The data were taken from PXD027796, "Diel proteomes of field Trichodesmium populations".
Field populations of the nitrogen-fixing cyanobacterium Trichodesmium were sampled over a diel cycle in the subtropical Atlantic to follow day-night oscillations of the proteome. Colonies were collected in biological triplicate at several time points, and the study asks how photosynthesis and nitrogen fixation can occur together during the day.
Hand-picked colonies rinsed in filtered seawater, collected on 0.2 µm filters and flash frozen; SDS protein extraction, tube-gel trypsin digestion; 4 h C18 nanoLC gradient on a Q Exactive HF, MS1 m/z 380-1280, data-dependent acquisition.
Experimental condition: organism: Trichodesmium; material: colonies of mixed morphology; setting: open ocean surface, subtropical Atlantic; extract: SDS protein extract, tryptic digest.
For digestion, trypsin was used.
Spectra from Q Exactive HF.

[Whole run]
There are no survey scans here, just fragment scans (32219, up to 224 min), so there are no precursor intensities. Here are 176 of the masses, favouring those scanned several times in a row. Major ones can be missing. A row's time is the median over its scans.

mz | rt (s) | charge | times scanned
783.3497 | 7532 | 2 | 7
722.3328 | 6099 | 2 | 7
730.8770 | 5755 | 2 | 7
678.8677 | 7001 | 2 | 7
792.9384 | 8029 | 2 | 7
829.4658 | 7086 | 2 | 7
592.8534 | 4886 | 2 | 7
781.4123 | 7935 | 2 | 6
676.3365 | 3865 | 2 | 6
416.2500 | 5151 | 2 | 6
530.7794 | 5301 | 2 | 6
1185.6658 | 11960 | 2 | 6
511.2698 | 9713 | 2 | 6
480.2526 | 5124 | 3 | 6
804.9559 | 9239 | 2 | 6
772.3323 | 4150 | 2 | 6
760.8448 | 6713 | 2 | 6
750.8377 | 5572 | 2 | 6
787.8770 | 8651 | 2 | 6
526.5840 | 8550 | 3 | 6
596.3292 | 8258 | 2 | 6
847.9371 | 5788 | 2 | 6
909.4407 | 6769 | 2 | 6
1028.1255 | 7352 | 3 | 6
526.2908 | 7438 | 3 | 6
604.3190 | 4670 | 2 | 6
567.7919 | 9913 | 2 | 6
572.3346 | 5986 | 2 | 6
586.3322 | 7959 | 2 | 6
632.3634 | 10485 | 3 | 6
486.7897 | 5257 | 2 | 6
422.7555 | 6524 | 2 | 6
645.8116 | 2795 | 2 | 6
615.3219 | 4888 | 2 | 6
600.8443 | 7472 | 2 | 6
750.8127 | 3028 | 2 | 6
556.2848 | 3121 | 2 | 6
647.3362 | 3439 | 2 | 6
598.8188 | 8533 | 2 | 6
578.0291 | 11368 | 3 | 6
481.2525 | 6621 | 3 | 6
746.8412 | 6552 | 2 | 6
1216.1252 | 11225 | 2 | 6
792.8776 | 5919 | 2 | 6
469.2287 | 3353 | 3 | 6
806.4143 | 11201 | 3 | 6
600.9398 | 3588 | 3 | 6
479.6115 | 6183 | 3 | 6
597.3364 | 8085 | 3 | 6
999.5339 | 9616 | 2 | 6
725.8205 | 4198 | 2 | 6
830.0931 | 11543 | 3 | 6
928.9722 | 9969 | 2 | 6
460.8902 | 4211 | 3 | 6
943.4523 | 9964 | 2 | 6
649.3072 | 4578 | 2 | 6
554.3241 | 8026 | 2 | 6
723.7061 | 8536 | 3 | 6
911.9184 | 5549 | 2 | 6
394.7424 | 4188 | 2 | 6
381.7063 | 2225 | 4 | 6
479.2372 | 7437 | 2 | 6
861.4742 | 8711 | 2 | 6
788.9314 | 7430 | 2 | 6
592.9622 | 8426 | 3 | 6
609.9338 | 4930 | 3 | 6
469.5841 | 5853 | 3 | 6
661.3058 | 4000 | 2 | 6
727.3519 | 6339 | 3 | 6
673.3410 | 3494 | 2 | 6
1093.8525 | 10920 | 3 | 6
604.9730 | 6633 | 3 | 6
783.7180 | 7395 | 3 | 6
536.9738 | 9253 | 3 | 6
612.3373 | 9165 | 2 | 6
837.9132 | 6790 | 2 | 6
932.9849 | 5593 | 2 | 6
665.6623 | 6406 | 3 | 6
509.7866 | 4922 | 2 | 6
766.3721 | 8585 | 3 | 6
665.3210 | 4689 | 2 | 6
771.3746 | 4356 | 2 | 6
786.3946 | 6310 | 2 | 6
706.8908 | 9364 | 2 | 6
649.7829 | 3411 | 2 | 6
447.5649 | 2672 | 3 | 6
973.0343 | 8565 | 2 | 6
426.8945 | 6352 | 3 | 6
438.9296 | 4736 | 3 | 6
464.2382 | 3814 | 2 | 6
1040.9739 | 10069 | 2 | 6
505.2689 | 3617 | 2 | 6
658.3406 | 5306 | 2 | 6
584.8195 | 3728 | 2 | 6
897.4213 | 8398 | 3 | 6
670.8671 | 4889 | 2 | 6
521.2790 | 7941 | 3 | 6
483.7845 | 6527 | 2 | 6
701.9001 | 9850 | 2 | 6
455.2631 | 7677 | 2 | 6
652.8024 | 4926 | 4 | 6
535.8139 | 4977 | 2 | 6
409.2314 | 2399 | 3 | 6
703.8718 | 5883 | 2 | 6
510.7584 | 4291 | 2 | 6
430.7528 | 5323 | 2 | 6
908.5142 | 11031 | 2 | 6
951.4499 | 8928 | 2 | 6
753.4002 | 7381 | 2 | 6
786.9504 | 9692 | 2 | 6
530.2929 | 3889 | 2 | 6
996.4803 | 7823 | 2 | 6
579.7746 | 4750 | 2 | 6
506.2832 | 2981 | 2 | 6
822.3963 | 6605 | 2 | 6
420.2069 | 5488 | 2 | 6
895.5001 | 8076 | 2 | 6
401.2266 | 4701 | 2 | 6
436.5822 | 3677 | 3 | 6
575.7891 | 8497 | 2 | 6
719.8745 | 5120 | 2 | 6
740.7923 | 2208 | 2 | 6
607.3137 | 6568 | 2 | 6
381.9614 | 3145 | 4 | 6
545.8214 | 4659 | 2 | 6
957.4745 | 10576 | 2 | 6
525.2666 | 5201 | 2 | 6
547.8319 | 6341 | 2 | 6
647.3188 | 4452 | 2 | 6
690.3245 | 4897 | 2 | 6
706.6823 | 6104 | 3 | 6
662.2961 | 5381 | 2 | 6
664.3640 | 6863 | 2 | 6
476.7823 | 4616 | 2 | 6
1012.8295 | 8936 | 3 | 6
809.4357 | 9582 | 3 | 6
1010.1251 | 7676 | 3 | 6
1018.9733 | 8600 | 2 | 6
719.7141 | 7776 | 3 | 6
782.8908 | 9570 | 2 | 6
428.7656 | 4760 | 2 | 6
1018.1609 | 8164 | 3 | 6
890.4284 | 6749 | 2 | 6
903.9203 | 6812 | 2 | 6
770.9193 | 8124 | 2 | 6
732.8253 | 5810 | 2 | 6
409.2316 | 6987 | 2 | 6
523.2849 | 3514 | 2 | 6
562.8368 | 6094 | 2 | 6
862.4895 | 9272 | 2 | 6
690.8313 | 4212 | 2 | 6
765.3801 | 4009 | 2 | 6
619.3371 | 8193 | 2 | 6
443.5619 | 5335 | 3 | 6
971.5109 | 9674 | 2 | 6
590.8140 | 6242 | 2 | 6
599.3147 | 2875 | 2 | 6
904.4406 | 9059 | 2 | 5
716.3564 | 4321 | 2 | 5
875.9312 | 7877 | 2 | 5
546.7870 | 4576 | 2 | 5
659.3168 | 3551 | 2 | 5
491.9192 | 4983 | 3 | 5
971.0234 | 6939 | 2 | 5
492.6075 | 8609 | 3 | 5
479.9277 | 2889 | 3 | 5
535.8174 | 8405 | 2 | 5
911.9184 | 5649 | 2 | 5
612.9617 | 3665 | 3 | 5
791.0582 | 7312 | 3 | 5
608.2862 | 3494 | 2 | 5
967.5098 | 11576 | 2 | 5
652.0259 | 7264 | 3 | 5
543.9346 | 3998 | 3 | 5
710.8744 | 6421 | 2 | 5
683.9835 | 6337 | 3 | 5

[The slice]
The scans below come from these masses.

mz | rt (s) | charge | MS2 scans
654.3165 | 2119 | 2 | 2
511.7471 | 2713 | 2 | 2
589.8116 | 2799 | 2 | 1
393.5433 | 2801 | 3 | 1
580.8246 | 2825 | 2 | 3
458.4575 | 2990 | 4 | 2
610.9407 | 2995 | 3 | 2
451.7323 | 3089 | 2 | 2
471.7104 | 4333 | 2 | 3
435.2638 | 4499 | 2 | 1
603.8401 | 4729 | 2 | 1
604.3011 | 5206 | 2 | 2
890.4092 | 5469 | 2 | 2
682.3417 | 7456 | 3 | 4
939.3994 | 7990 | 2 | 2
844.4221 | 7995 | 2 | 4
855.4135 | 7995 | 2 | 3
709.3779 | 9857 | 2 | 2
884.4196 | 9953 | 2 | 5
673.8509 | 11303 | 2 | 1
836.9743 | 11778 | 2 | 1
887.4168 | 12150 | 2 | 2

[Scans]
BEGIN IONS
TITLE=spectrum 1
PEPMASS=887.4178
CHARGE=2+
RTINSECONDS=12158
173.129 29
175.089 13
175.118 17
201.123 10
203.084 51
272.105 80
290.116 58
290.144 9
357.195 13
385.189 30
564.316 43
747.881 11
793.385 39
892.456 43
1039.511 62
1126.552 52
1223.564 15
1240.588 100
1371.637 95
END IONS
Possible sequences: {"AMSIMNSFVNDIFER": 0.99}
Identified fragments: 175.118 is y1; 564.316 is y4; 793.385 is y6; 892.456 is y7; 1039.511 is y8; 1126.552 is y9; 1240.588 is y10; 1371.637 is y11; 203.084 is b2; 290.116 is b3; 1223.564 is y10-NH3; 272.105 is b3-H2O; 385.189 is b4-H2O; 175.089 is a2; 173.129 is internal SI-CO; 201.123 is internal SI

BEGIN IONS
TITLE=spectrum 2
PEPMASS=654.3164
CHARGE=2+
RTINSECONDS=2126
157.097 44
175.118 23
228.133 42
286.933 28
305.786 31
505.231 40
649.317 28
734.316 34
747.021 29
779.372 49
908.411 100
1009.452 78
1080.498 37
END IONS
Possible sequences: {"VGAATETEMKDR": 0.99}
Identified fragments: 175.118 is y1; 779.372 is y6; 908.411 is y7; 1009.452 is y8; 505.231 is y8^2+; 1080.498 is y9; 157.097 is b2; 228.133 is b3

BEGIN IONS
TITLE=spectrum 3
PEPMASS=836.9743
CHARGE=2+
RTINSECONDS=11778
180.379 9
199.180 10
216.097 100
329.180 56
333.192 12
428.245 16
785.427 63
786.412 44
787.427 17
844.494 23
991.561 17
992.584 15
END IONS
Possible sequences: {"SQIVFLSLPNGLAWK": 0.90}
Identified fragments: 333.192 is y2; 785.427 is y7; 216.097 is b2; 329.180 is b3; 428.245 is b4

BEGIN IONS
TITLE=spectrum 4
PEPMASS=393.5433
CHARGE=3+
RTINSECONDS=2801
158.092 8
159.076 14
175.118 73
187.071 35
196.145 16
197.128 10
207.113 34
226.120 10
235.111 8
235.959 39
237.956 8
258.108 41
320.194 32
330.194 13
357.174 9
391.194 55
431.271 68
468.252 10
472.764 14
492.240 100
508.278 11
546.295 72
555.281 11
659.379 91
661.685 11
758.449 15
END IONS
Possible sequences: {"YADAVIDKQR": 0.98}
Identified fragments: 175.118 is y1; 431.271 is y3; 546.295 is y4; 659.379 is y5; 330.194 is y5^2+; 758.449 is y6; 472.764 is y8^2+; 508.278 is y9^2+; 158.092 is y1-NH3; 207.113 is a2; 159.076 is internal AD-CO; 187.071 is internal AD; 258.108 is internal ADA; 357.174 is internal ADAV

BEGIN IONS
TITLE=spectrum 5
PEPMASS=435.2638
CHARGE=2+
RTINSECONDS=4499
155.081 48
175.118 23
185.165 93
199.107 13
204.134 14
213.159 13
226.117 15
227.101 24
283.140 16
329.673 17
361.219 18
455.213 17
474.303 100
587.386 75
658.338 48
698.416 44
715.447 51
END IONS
Possible sequences: {"GPQLLVSR": 0.99}
Identified fragments: 175.118 is y1; 361.219 is y3; 474.303 is y4; 587.386 is y5; 715.447 is y6; 155.081 is b2; 283.140 is b3; 698.416 is y6-NH3; 185.165 is internal LV-CO; 213.159 is internal LV; 226.117 is internal PQ

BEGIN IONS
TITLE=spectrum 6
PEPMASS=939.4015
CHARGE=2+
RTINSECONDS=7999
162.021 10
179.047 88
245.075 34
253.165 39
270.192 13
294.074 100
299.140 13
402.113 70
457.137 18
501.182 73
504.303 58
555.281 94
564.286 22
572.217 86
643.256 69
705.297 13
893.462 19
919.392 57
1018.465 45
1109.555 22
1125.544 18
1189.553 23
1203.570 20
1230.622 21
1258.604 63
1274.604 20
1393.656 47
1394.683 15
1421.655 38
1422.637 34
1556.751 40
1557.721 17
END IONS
Possible sequences: {"LRPHPYEFSMYYDC[Carbamidomethyl]": 0.99}
Identified fragments: 179.047 is y1; 294.074 is y2; 457.137 is y3; 270.192 is b2; 504.303 is b4; 893.462 is b7; 564.286 is b9^2+; 1258.604 is b10; 1421.655 is b11; 253.165 is b2-NH3; 1109.555 is b9-H2O; 555.281 is b9-H2O^2+

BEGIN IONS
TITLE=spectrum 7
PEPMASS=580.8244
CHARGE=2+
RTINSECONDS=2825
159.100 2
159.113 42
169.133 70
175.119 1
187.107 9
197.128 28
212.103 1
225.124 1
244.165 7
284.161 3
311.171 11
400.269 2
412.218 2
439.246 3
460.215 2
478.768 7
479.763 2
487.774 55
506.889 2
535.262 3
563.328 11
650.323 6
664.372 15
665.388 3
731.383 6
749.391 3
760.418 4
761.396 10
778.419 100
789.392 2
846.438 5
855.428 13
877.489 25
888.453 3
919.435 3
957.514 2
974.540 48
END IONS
Possible sequences: {"SVPVNTYRPK": 0.99}
Identified fragments: 244.165 is y2; 400.269 is y3; 563.328 is y4; 664.372 is y5; 778.419 is y6; 877.489 is y7; 439.246 is y7^2+; 974.540 is y8; 487.774 is y8^2+; 187.107 is b2; 284.161 is b3; 760.418 is y6-H2O; 957.514 is y8-NH3; 478.768 is y8-H2O^2+; 159.113 is a2; 169.133 is internal VP-CO; 197.128 is internal VP; 311.171 is internal PVN; 412.218 is internal PVNT; 535.262 is internal NTYR; 731.383 is internal PVNTYR

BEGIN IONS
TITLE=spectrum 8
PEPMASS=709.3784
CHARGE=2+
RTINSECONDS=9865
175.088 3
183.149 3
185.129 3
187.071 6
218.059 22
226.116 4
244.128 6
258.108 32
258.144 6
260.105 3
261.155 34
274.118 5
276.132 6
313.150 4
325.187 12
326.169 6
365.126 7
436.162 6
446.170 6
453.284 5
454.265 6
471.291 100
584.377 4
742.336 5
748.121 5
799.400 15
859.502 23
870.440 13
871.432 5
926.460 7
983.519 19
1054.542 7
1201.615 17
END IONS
Possible sequences: {"ADAMGIGFAIPINK": 0.99}
Identified fragments: 261.155 is y2; 471.291 is y4; 584.377 is y5; 859.502 is y8; 187.071 is b2; 258.108 is b3; 446.170 is b5; 244.128 is y2-NH3; 453.284 is y4-H2O; 454.265 is y4-NH3; 185.129 is internal AI; 260.105 is internal AMG; 276.132 is internal GFA; 325.187 is internal PIN

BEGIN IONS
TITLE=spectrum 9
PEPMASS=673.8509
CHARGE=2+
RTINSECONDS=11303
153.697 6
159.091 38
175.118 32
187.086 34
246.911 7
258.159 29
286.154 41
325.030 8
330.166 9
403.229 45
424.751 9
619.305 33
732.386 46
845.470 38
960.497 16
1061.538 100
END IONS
Possible sequences: {"VWTDLLTDLDR": 0.99}
Identified fragments: 175.118 is y1; 403.229 is y3; 619.305 is y5; 732.386 is y6; 845.470 is y7; 960.497 is y8; 1061.538 is y9; 286.154 is b2; 258.159 is a2; 330.166 is internal TDL; 159.091 is imm(W)

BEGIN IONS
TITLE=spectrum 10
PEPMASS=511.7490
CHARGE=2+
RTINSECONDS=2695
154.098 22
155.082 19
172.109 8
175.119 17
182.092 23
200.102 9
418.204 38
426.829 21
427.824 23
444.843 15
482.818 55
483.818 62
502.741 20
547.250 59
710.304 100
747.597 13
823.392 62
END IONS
Possible sequences: no reliable match

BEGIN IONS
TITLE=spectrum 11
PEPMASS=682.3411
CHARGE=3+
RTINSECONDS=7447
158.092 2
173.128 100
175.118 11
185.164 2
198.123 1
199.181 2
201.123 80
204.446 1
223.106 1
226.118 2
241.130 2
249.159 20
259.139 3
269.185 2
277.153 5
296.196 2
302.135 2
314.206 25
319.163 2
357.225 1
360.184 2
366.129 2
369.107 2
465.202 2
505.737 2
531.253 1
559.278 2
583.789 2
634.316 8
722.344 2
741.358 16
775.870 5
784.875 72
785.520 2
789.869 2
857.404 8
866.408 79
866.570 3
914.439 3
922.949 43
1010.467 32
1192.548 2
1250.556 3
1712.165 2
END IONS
Possible sequences: not identified

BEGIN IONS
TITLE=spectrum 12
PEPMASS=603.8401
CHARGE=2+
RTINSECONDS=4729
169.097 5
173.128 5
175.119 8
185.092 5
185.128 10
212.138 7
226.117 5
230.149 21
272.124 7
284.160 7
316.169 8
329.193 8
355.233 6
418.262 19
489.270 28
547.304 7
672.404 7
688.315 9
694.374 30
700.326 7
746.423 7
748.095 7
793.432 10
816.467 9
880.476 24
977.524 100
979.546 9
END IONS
Possible sequences: {"TKPSVFETGIK": 0.99}
Identified fragments: 418.262 is y4; 547.304 is y5; 694.374 is y6; 793.432 is y7; 880.476 is y8; 977.524 is y9; 489.270 is y9^2+; 230.149 is b2; 212.138 is b2-H2O; 185.092 is internal PS; 284.160 is internal PSV

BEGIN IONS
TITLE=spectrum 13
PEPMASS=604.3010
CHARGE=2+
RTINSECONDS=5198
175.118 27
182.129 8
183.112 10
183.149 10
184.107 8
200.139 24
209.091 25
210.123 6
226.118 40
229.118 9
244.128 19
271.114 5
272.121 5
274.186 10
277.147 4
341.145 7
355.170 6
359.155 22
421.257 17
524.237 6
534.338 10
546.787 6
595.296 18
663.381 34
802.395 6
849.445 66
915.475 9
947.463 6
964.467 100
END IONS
Possible sequences: {"DKDGEELFVR": 0.99}
Identified fragments: 175.118 is y1; 274.186 is y2; 421.257 is y3; 534.338 is y4; 663.381 is y5; 849.445 is y7; 964.467 is y8; 546.787 is y9^2+; 244.128 is b2; 359.155 is b3; 226.118 is b2-H2O; 341.145 is b3-H2O; 595.296 is precursor-H2O^2+

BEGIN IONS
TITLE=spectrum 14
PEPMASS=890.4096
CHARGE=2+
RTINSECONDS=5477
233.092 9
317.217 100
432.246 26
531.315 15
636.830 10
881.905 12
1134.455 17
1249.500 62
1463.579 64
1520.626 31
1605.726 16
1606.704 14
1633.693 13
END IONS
Possible sequences: unidentified

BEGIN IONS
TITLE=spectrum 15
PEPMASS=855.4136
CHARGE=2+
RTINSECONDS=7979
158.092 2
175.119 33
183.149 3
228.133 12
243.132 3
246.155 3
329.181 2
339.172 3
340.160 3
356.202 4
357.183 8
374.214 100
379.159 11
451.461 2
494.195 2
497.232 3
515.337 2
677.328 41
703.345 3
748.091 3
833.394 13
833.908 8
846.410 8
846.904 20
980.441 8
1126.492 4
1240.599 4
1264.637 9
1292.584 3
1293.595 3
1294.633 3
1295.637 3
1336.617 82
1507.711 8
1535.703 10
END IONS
Possible sequences: {"GGLEPINFQTAADQAR with a sodium ion in place of a proton (+21.982 Da); the site is not settled": 0.40}
Identified fragments: 175.119 is y1; 246.155 is y2; 374.214 is y3; 228.133 is b3; 379.159 is b4; 703.345 is b7; 1336.617 is b13; 1535.703 is b15; 158.092 is y1-NH3; 356.202 is y3-H2O; 357.183 is y3-NH3; 1507.711 is a15; 846.410 is precursor-H2O^2+; 846.904 is precursor-NH3^2+

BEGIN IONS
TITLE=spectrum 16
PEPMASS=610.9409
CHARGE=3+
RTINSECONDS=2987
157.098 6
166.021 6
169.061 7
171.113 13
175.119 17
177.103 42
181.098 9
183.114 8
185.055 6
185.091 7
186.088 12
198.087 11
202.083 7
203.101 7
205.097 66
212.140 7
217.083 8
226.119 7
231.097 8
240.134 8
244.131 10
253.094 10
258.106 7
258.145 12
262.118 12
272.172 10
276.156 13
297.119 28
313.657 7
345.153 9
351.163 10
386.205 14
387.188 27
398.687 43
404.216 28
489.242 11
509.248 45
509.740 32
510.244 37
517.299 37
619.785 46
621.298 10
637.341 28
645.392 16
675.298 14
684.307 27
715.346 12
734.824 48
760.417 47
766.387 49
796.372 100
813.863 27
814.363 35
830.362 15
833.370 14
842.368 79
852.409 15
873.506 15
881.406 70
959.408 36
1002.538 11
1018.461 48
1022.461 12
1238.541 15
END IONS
Possible sequences: {"FGGTTEGYHDEKGNYR": 0.99}
Identified fragments: 175.119 is y1; 509.248 is y4; 637.341 is y5; 766.387 is y6; 881.406 is y7; 1018.461 is y8; 509.740 is y8^2+; 1238.541 is y10; 619.785 is y10^2+; 684.307 is y11^2+; 734.824 is y12^2+; 813.863 is y14^2+; 842.368 is y15^2+; 205.097 is b2; 262.118 is b3; 675.298 is y11-H2O^2+; 833.370 is y15-H2O^2+; 345.153 is b4-H2O; 177.103 is a2; 185.091 is internal TT-H2O; 203.101 is internal TT; 231.097 is internal TE; 240.134 is internal EK-H2O; 253.094 is internal HD; 258.145 is internal EK; 510.244 is y8^2+ iso1; 814.363 is y14^2+ iso1

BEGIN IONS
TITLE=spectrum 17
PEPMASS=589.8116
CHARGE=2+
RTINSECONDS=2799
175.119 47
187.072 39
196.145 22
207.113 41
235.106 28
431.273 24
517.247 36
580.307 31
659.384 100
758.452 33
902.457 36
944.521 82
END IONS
The same neutral mass as scan 4, in a different charge state and at about the same time. The peaks in common include scan 4's y1, y3, y5 and y6.
Possible sequences: {"YADAVIDKQR": 0.99}
Identified fragments: 175.119 is y1; 431.273 is y3; 659.384 is y5; 758.452 is y6; 944.521 is y8; 235.106 is b2; 207.113 is a2; 187.072 is internal AD

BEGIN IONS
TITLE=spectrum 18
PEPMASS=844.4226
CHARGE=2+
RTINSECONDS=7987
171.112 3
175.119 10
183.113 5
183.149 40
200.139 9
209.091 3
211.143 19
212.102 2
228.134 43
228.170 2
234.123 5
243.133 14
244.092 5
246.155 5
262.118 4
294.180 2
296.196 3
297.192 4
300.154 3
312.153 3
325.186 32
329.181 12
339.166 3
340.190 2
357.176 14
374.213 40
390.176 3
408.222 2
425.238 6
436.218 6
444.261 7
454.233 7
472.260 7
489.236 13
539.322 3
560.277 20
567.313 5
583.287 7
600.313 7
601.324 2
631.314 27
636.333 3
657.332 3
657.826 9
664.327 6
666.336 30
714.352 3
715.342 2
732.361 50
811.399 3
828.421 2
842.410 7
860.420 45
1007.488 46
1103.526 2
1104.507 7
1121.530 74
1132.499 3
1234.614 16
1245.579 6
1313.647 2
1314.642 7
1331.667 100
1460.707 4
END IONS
Possible sequences: {"GGLEPINFQTAADQAR": 0.99}
Identified fragments: 175.119 is y1; 246.155 is y2; 374.213 is y3; 489.236 is y4; 560.277 is y5; 631.314 is y6; 732.361 is y7; 860.420 is y8; 1007.488 is y9; 1121.530 is y10; 1234.614 is y11; 1331.667 is y12; 666.336 is y12^2+; 1460.707 is y13; 228.134 is b3; 357.176 is b4; 454.233 is b5; 567.313 is b6; 828.421 is b8; 714.352 is y7-H2O; 842.410 is y8-H2O; 1103.526 is y10-H2O; 1104.507 is y10-NH3; 1313.647 is y12-H2O; 657.332 is y12-H2O^2+; 657.826 is y12-NH3^2+; 339.166 is b4-H2O; 436.218 is b5-H2O; 664.327 is b7-NH3; 811.399 is b8-NH3; 200.139 is a3; 329.181 is a4; 171.112 is internal GL; 183.149 is internal PI-CO; 211.143 is internal PI; 234.123 is internal NF-CO; 243.133 is internal LE; 244.092 is internal DQ; 262.118 is internal NF; 300.154 is internal GLE; 325.186 is internal PIN; 390.176 is internal NFQ; 600.313 is internal PINFQ

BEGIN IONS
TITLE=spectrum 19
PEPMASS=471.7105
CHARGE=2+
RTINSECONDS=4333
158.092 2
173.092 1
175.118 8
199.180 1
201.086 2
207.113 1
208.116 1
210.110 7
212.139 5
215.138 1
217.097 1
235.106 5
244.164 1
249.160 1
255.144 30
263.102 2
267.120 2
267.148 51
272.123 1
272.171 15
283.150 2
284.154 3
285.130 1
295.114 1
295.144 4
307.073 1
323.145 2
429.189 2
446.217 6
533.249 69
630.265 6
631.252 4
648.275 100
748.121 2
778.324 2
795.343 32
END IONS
Possible sequences: {"FFDSC[Propionamide]PR": 0.90}
Identified fragments: 175.118 is y1; 272.171 is y2; 446.217 is y3; 533.249 is y4; 648.275 is y5; 795.343 is y6; 295.144 is b2; 158.092 is y1-NH3; 255.144 is y2-NH3; 429.189 is y3-NH3; 630.265 is y5-H2O; 631.252 is y5-NH3; 267.148 is a2; 235.106 is internal FD-CO; 263.102 is internal FD

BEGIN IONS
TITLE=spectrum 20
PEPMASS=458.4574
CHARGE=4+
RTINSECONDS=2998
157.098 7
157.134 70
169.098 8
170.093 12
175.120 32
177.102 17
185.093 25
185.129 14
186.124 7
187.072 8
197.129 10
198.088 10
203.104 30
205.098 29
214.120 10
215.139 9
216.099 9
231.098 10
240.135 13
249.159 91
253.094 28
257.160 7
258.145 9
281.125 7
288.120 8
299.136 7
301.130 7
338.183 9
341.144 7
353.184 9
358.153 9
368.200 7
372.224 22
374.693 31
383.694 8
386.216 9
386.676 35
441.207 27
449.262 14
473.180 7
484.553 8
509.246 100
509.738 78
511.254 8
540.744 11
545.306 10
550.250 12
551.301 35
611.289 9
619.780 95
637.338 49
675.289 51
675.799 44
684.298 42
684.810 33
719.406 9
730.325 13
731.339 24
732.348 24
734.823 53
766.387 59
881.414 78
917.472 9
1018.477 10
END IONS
The same neutral mass as scan 16, in a different charge state and at about the same time. The peaks in common include that scan's y5, y6, y7, y8, y8^2+, y10^2+, y11^2+ and y12^2+.
Possible sequences: {"FGGTTEGYHDEKGNYR": 0.99}
Identified fragments: 175.120 is y1; 338.183 is y2; 509.246 is y4; 637.338 is y5; 766.387 is y6; 383.694 is y6^2+; 881.414 is y7; 441.207 is y7^2+; 1018.477 is y8; 509.738 is y8^2+; 619.780 is y10^2+; 684.298 is y11^2+; 734.823 is y12^2+; 205.098 is b2; 374.693 is y6-H2O^2+; 675.289 is y11-H2O^2+; 675.799 is y11-NH3^2+; 177.102 is a2; 185.093 is internal TT-H2O; 186.124 is internal KG; 187.072 is internal EG; 198.088 is internal GGT-H2O; 203.104 is internal TT; 216.099 is internal GGT; 231.098 is internal TE; 240.135 is internal EK-H2O; 253.094 is internal HD; 258.145 is internal EK; 288.120 is internal TEG; 301.130 is internal YH; 358.153 is internal GYH; 473.180 is internal GYHD

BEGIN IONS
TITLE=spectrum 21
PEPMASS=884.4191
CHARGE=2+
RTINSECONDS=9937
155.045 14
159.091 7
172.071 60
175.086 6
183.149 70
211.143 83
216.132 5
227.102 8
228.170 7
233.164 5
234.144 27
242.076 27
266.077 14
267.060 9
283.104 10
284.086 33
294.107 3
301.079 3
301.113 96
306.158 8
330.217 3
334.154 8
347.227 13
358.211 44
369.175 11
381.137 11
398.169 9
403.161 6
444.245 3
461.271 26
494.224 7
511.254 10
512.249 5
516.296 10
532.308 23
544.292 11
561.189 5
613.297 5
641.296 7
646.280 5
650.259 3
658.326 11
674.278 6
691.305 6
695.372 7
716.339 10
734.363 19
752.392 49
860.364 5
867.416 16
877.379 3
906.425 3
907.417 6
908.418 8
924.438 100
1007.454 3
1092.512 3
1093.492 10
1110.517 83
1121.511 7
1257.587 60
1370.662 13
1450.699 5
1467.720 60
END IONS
Possible sequences: {"DGQPLFWGDGYANLSK": 0.99}
Identified fragments: 234.144 is y2; 347.227 is y3; 461.271 is y4; 532.308 is y5; 695.372 is y6; 752.392 is y7; 867.416 is y8; 924.438 is y9; 1110.517 is y10; 1257.587 is y11; 1370.662 is y12; 1467.720 is y13; 734.363 is y13^2+; 301.113 is b3; 398.169 is b4; 511.254 is b5; 216.132 is y2-H2O; 444.245 is y4-NH3; 906.425 is y9-H2O; 907.417 is y9-NH3; 1092.512 is y10-H2O; 1093.492 is y10-NH3; 1450.699 is y13-NH3; 155.045 is b2-H2O; 283.104 is b3-H2O; 284.086 is b3-NH3; 381.137 is b4-NH3; 494.224 is b5-NH3; 641.296 is b6-NH3; 183.149 is internal PL-CO; 211.143 is internal PL; 306.158 is internal FW-CO; 334.154 is internal FW; 358.211 is internal PLF; 544.292 is internal PLFW; 716.339 is internal PLFWGD; 159.091 is imm(W)

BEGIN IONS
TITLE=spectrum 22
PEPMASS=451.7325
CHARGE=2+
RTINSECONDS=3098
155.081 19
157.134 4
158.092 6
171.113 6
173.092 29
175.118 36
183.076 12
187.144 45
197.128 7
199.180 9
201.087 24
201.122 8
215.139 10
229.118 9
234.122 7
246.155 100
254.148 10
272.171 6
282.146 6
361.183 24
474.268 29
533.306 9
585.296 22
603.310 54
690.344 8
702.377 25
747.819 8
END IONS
Possible sequences: {"EAVEIDAR": 0.99}
Identified fragments: 175.118 is y1; 246.155 is y2; 361.183 is y3; 474.268 is y4; 603.310 is y5; 702.377 is y6; 201.087 is b2; 158.092 is y1-NH3; 585.296 is y5-H2O; 183.076 is b2-H2O; 282.146 is b3-H2O; 173.092 is a2; 171.113 is internal AV; 201.122 is internal VE-CO; 229.118 is internal VE

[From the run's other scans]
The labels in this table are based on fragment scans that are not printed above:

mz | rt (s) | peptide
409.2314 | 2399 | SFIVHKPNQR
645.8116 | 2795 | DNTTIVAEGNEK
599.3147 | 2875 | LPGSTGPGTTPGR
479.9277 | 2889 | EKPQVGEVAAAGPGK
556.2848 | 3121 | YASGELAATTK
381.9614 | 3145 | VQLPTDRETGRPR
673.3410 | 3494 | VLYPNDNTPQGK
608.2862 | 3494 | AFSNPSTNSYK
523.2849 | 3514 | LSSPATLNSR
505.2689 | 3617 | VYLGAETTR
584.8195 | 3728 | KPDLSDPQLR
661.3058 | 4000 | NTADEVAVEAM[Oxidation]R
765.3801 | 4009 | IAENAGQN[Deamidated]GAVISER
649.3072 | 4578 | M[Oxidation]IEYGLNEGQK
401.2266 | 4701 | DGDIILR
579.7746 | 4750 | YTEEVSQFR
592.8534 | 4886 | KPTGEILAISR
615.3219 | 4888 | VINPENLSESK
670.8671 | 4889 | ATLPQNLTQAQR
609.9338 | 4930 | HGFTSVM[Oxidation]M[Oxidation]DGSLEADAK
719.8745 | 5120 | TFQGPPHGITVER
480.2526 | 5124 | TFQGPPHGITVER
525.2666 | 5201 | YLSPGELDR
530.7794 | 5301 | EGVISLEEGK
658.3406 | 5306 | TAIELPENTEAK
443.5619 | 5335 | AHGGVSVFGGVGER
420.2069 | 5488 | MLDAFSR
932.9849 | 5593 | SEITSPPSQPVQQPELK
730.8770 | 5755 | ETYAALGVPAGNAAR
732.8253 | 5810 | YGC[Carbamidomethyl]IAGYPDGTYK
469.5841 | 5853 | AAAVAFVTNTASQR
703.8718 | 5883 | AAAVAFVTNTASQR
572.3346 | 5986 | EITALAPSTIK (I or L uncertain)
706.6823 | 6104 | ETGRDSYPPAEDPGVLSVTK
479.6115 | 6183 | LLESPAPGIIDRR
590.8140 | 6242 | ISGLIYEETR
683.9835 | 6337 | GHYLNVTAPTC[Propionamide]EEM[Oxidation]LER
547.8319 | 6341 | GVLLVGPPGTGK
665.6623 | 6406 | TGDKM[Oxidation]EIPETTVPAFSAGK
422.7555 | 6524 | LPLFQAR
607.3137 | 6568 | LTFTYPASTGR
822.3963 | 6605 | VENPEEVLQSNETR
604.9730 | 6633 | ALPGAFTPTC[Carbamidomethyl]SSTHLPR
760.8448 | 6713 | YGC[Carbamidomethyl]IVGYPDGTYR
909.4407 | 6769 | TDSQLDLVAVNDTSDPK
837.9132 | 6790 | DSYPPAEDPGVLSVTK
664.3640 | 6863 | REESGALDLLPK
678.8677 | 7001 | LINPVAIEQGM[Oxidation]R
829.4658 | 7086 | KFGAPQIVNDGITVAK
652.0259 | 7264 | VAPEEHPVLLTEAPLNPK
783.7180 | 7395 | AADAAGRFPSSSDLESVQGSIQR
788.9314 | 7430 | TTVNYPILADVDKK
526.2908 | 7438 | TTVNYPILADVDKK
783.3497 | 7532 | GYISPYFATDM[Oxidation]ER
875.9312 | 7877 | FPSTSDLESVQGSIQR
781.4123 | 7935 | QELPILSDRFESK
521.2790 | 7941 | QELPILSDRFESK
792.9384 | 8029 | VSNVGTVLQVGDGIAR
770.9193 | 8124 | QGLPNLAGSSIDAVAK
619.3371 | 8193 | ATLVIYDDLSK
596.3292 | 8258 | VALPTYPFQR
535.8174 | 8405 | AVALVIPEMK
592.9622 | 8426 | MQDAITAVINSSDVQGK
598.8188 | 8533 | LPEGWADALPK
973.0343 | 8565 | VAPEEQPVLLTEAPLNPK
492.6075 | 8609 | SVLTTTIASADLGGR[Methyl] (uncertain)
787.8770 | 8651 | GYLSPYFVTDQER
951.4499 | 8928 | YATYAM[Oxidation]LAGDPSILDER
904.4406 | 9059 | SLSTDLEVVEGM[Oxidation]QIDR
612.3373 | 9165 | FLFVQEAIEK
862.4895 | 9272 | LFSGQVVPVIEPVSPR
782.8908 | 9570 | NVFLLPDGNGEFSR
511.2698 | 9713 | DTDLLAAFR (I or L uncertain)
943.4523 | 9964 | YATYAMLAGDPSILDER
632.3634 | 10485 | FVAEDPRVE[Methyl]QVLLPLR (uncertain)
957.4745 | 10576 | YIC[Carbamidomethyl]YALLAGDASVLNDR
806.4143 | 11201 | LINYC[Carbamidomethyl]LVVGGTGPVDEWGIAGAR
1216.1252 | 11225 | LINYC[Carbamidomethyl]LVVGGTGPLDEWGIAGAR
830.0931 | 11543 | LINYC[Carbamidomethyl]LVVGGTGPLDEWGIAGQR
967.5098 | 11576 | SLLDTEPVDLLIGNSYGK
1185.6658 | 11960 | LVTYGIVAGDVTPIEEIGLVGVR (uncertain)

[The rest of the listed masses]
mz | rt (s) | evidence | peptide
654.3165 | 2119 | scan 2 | VGAATETEMKDR
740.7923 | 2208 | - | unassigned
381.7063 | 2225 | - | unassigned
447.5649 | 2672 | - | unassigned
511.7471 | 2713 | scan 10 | unassigned
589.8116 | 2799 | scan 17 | YADAVIDKQR
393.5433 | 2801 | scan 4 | YADAVIDKQR
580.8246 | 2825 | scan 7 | SVPVNTYRPK
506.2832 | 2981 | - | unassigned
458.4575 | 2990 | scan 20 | FGGTTEGYHDEKGNYR
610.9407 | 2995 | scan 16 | FGGTTEGYHDEKGNYR
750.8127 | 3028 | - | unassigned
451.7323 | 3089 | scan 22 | EAVEIDAR
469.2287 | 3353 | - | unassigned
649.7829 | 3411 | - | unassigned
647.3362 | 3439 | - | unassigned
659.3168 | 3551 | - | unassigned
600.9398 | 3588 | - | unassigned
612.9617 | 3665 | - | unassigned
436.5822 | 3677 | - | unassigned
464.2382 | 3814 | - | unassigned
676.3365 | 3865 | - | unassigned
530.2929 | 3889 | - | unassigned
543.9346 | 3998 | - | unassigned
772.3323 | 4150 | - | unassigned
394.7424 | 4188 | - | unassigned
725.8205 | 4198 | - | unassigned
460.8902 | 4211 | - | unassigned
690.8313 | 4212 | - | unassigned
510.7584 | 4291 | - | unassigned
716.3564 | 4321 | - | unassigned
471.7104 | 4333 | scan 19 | FFDSC[Propionamide]PR
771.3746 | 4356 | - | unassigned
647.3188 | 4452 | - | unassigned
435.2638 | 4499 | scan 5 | GPQLLVSR
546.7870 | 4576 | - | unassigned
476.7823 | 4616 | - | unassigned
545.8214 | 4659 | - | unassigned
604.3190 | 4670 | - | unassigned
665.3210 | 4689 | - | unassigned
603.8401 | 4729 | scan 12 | TKPSVFETGIK
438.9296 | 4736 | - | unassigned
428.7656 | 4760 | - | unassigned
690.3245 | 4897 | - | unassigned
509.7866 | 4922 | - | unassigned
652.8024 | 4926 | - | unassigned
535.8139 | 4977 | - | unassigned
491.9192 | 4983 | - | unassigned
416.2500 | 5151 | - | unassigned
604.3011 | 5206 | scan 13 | DKDGEELFVR
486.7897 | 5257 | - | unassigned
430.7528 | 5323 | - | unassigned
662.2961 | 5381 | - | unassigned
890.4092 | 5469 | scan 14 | unassigned
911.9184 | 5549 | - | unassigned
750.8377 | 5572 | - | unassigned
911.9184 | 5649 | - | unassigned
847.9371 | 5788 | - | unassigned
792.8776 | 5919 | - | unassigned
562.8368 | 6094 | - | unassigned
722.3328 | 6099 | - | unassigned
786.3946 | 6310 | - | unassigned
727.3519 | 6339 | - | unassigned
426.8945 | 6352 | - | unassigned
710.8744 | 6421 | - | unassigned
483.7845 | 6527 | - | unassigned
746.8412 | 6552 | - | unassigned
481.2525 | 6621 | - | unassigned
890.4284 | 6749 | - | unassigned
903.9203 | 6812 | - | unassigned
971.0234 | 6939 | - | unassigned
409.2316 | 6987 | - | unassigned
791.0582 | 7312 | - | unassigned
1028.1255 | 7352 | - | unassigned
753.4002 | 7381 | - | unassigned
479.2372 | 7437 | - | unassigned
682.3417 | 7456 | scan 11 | unassigned
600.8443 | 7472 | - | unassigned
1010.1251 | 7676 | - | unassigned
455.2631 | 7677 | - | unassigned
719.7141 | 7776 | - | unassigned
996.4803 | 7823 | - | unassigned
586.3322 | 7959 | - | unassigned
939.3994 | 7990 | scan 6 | LRPHPYEFSMYYDC[Carbamidomethyl]
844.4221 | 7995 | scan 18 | GGLEPINFQTAADQAR
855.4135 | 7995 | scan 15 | GGLEPINFQTAADQAR, carrying a sodium ion in place of a proton (+21.982 Da) at an undetermined site (only a guess)
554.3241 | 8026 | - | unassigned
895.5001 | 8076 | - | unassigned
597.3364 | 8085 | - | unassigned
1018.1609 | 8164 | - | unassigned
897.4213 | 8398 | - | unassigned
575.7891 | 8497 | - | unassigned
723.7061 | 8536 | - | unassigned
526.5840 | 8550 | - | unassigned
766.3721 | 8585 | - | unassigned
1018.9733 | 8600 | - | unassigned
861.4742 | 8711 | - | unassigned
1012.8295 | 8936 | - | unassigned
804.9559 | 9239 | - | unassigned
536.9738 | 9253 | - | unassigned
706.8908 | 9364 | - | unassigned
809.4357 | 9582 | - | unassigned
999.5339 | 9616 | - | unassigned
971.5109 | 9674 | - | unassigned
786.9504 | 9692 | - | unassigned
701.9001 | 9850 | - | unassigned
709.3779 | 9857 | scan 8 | ADAMGIGFAIPINK
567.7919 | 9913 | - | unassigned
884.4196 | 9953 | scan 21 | DGQPLFWGDGYANLSK
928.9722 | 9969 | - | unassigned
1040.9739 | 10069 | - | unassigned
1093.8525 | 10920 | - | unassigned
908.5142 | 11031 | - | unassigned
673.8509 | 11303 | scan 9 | VWTDLLTDLDR
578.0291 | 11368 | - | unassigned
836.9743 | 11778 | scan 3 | SQIVFLSLPNGLAWK
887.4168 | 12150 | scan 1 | AMSIMNSFVNDIFER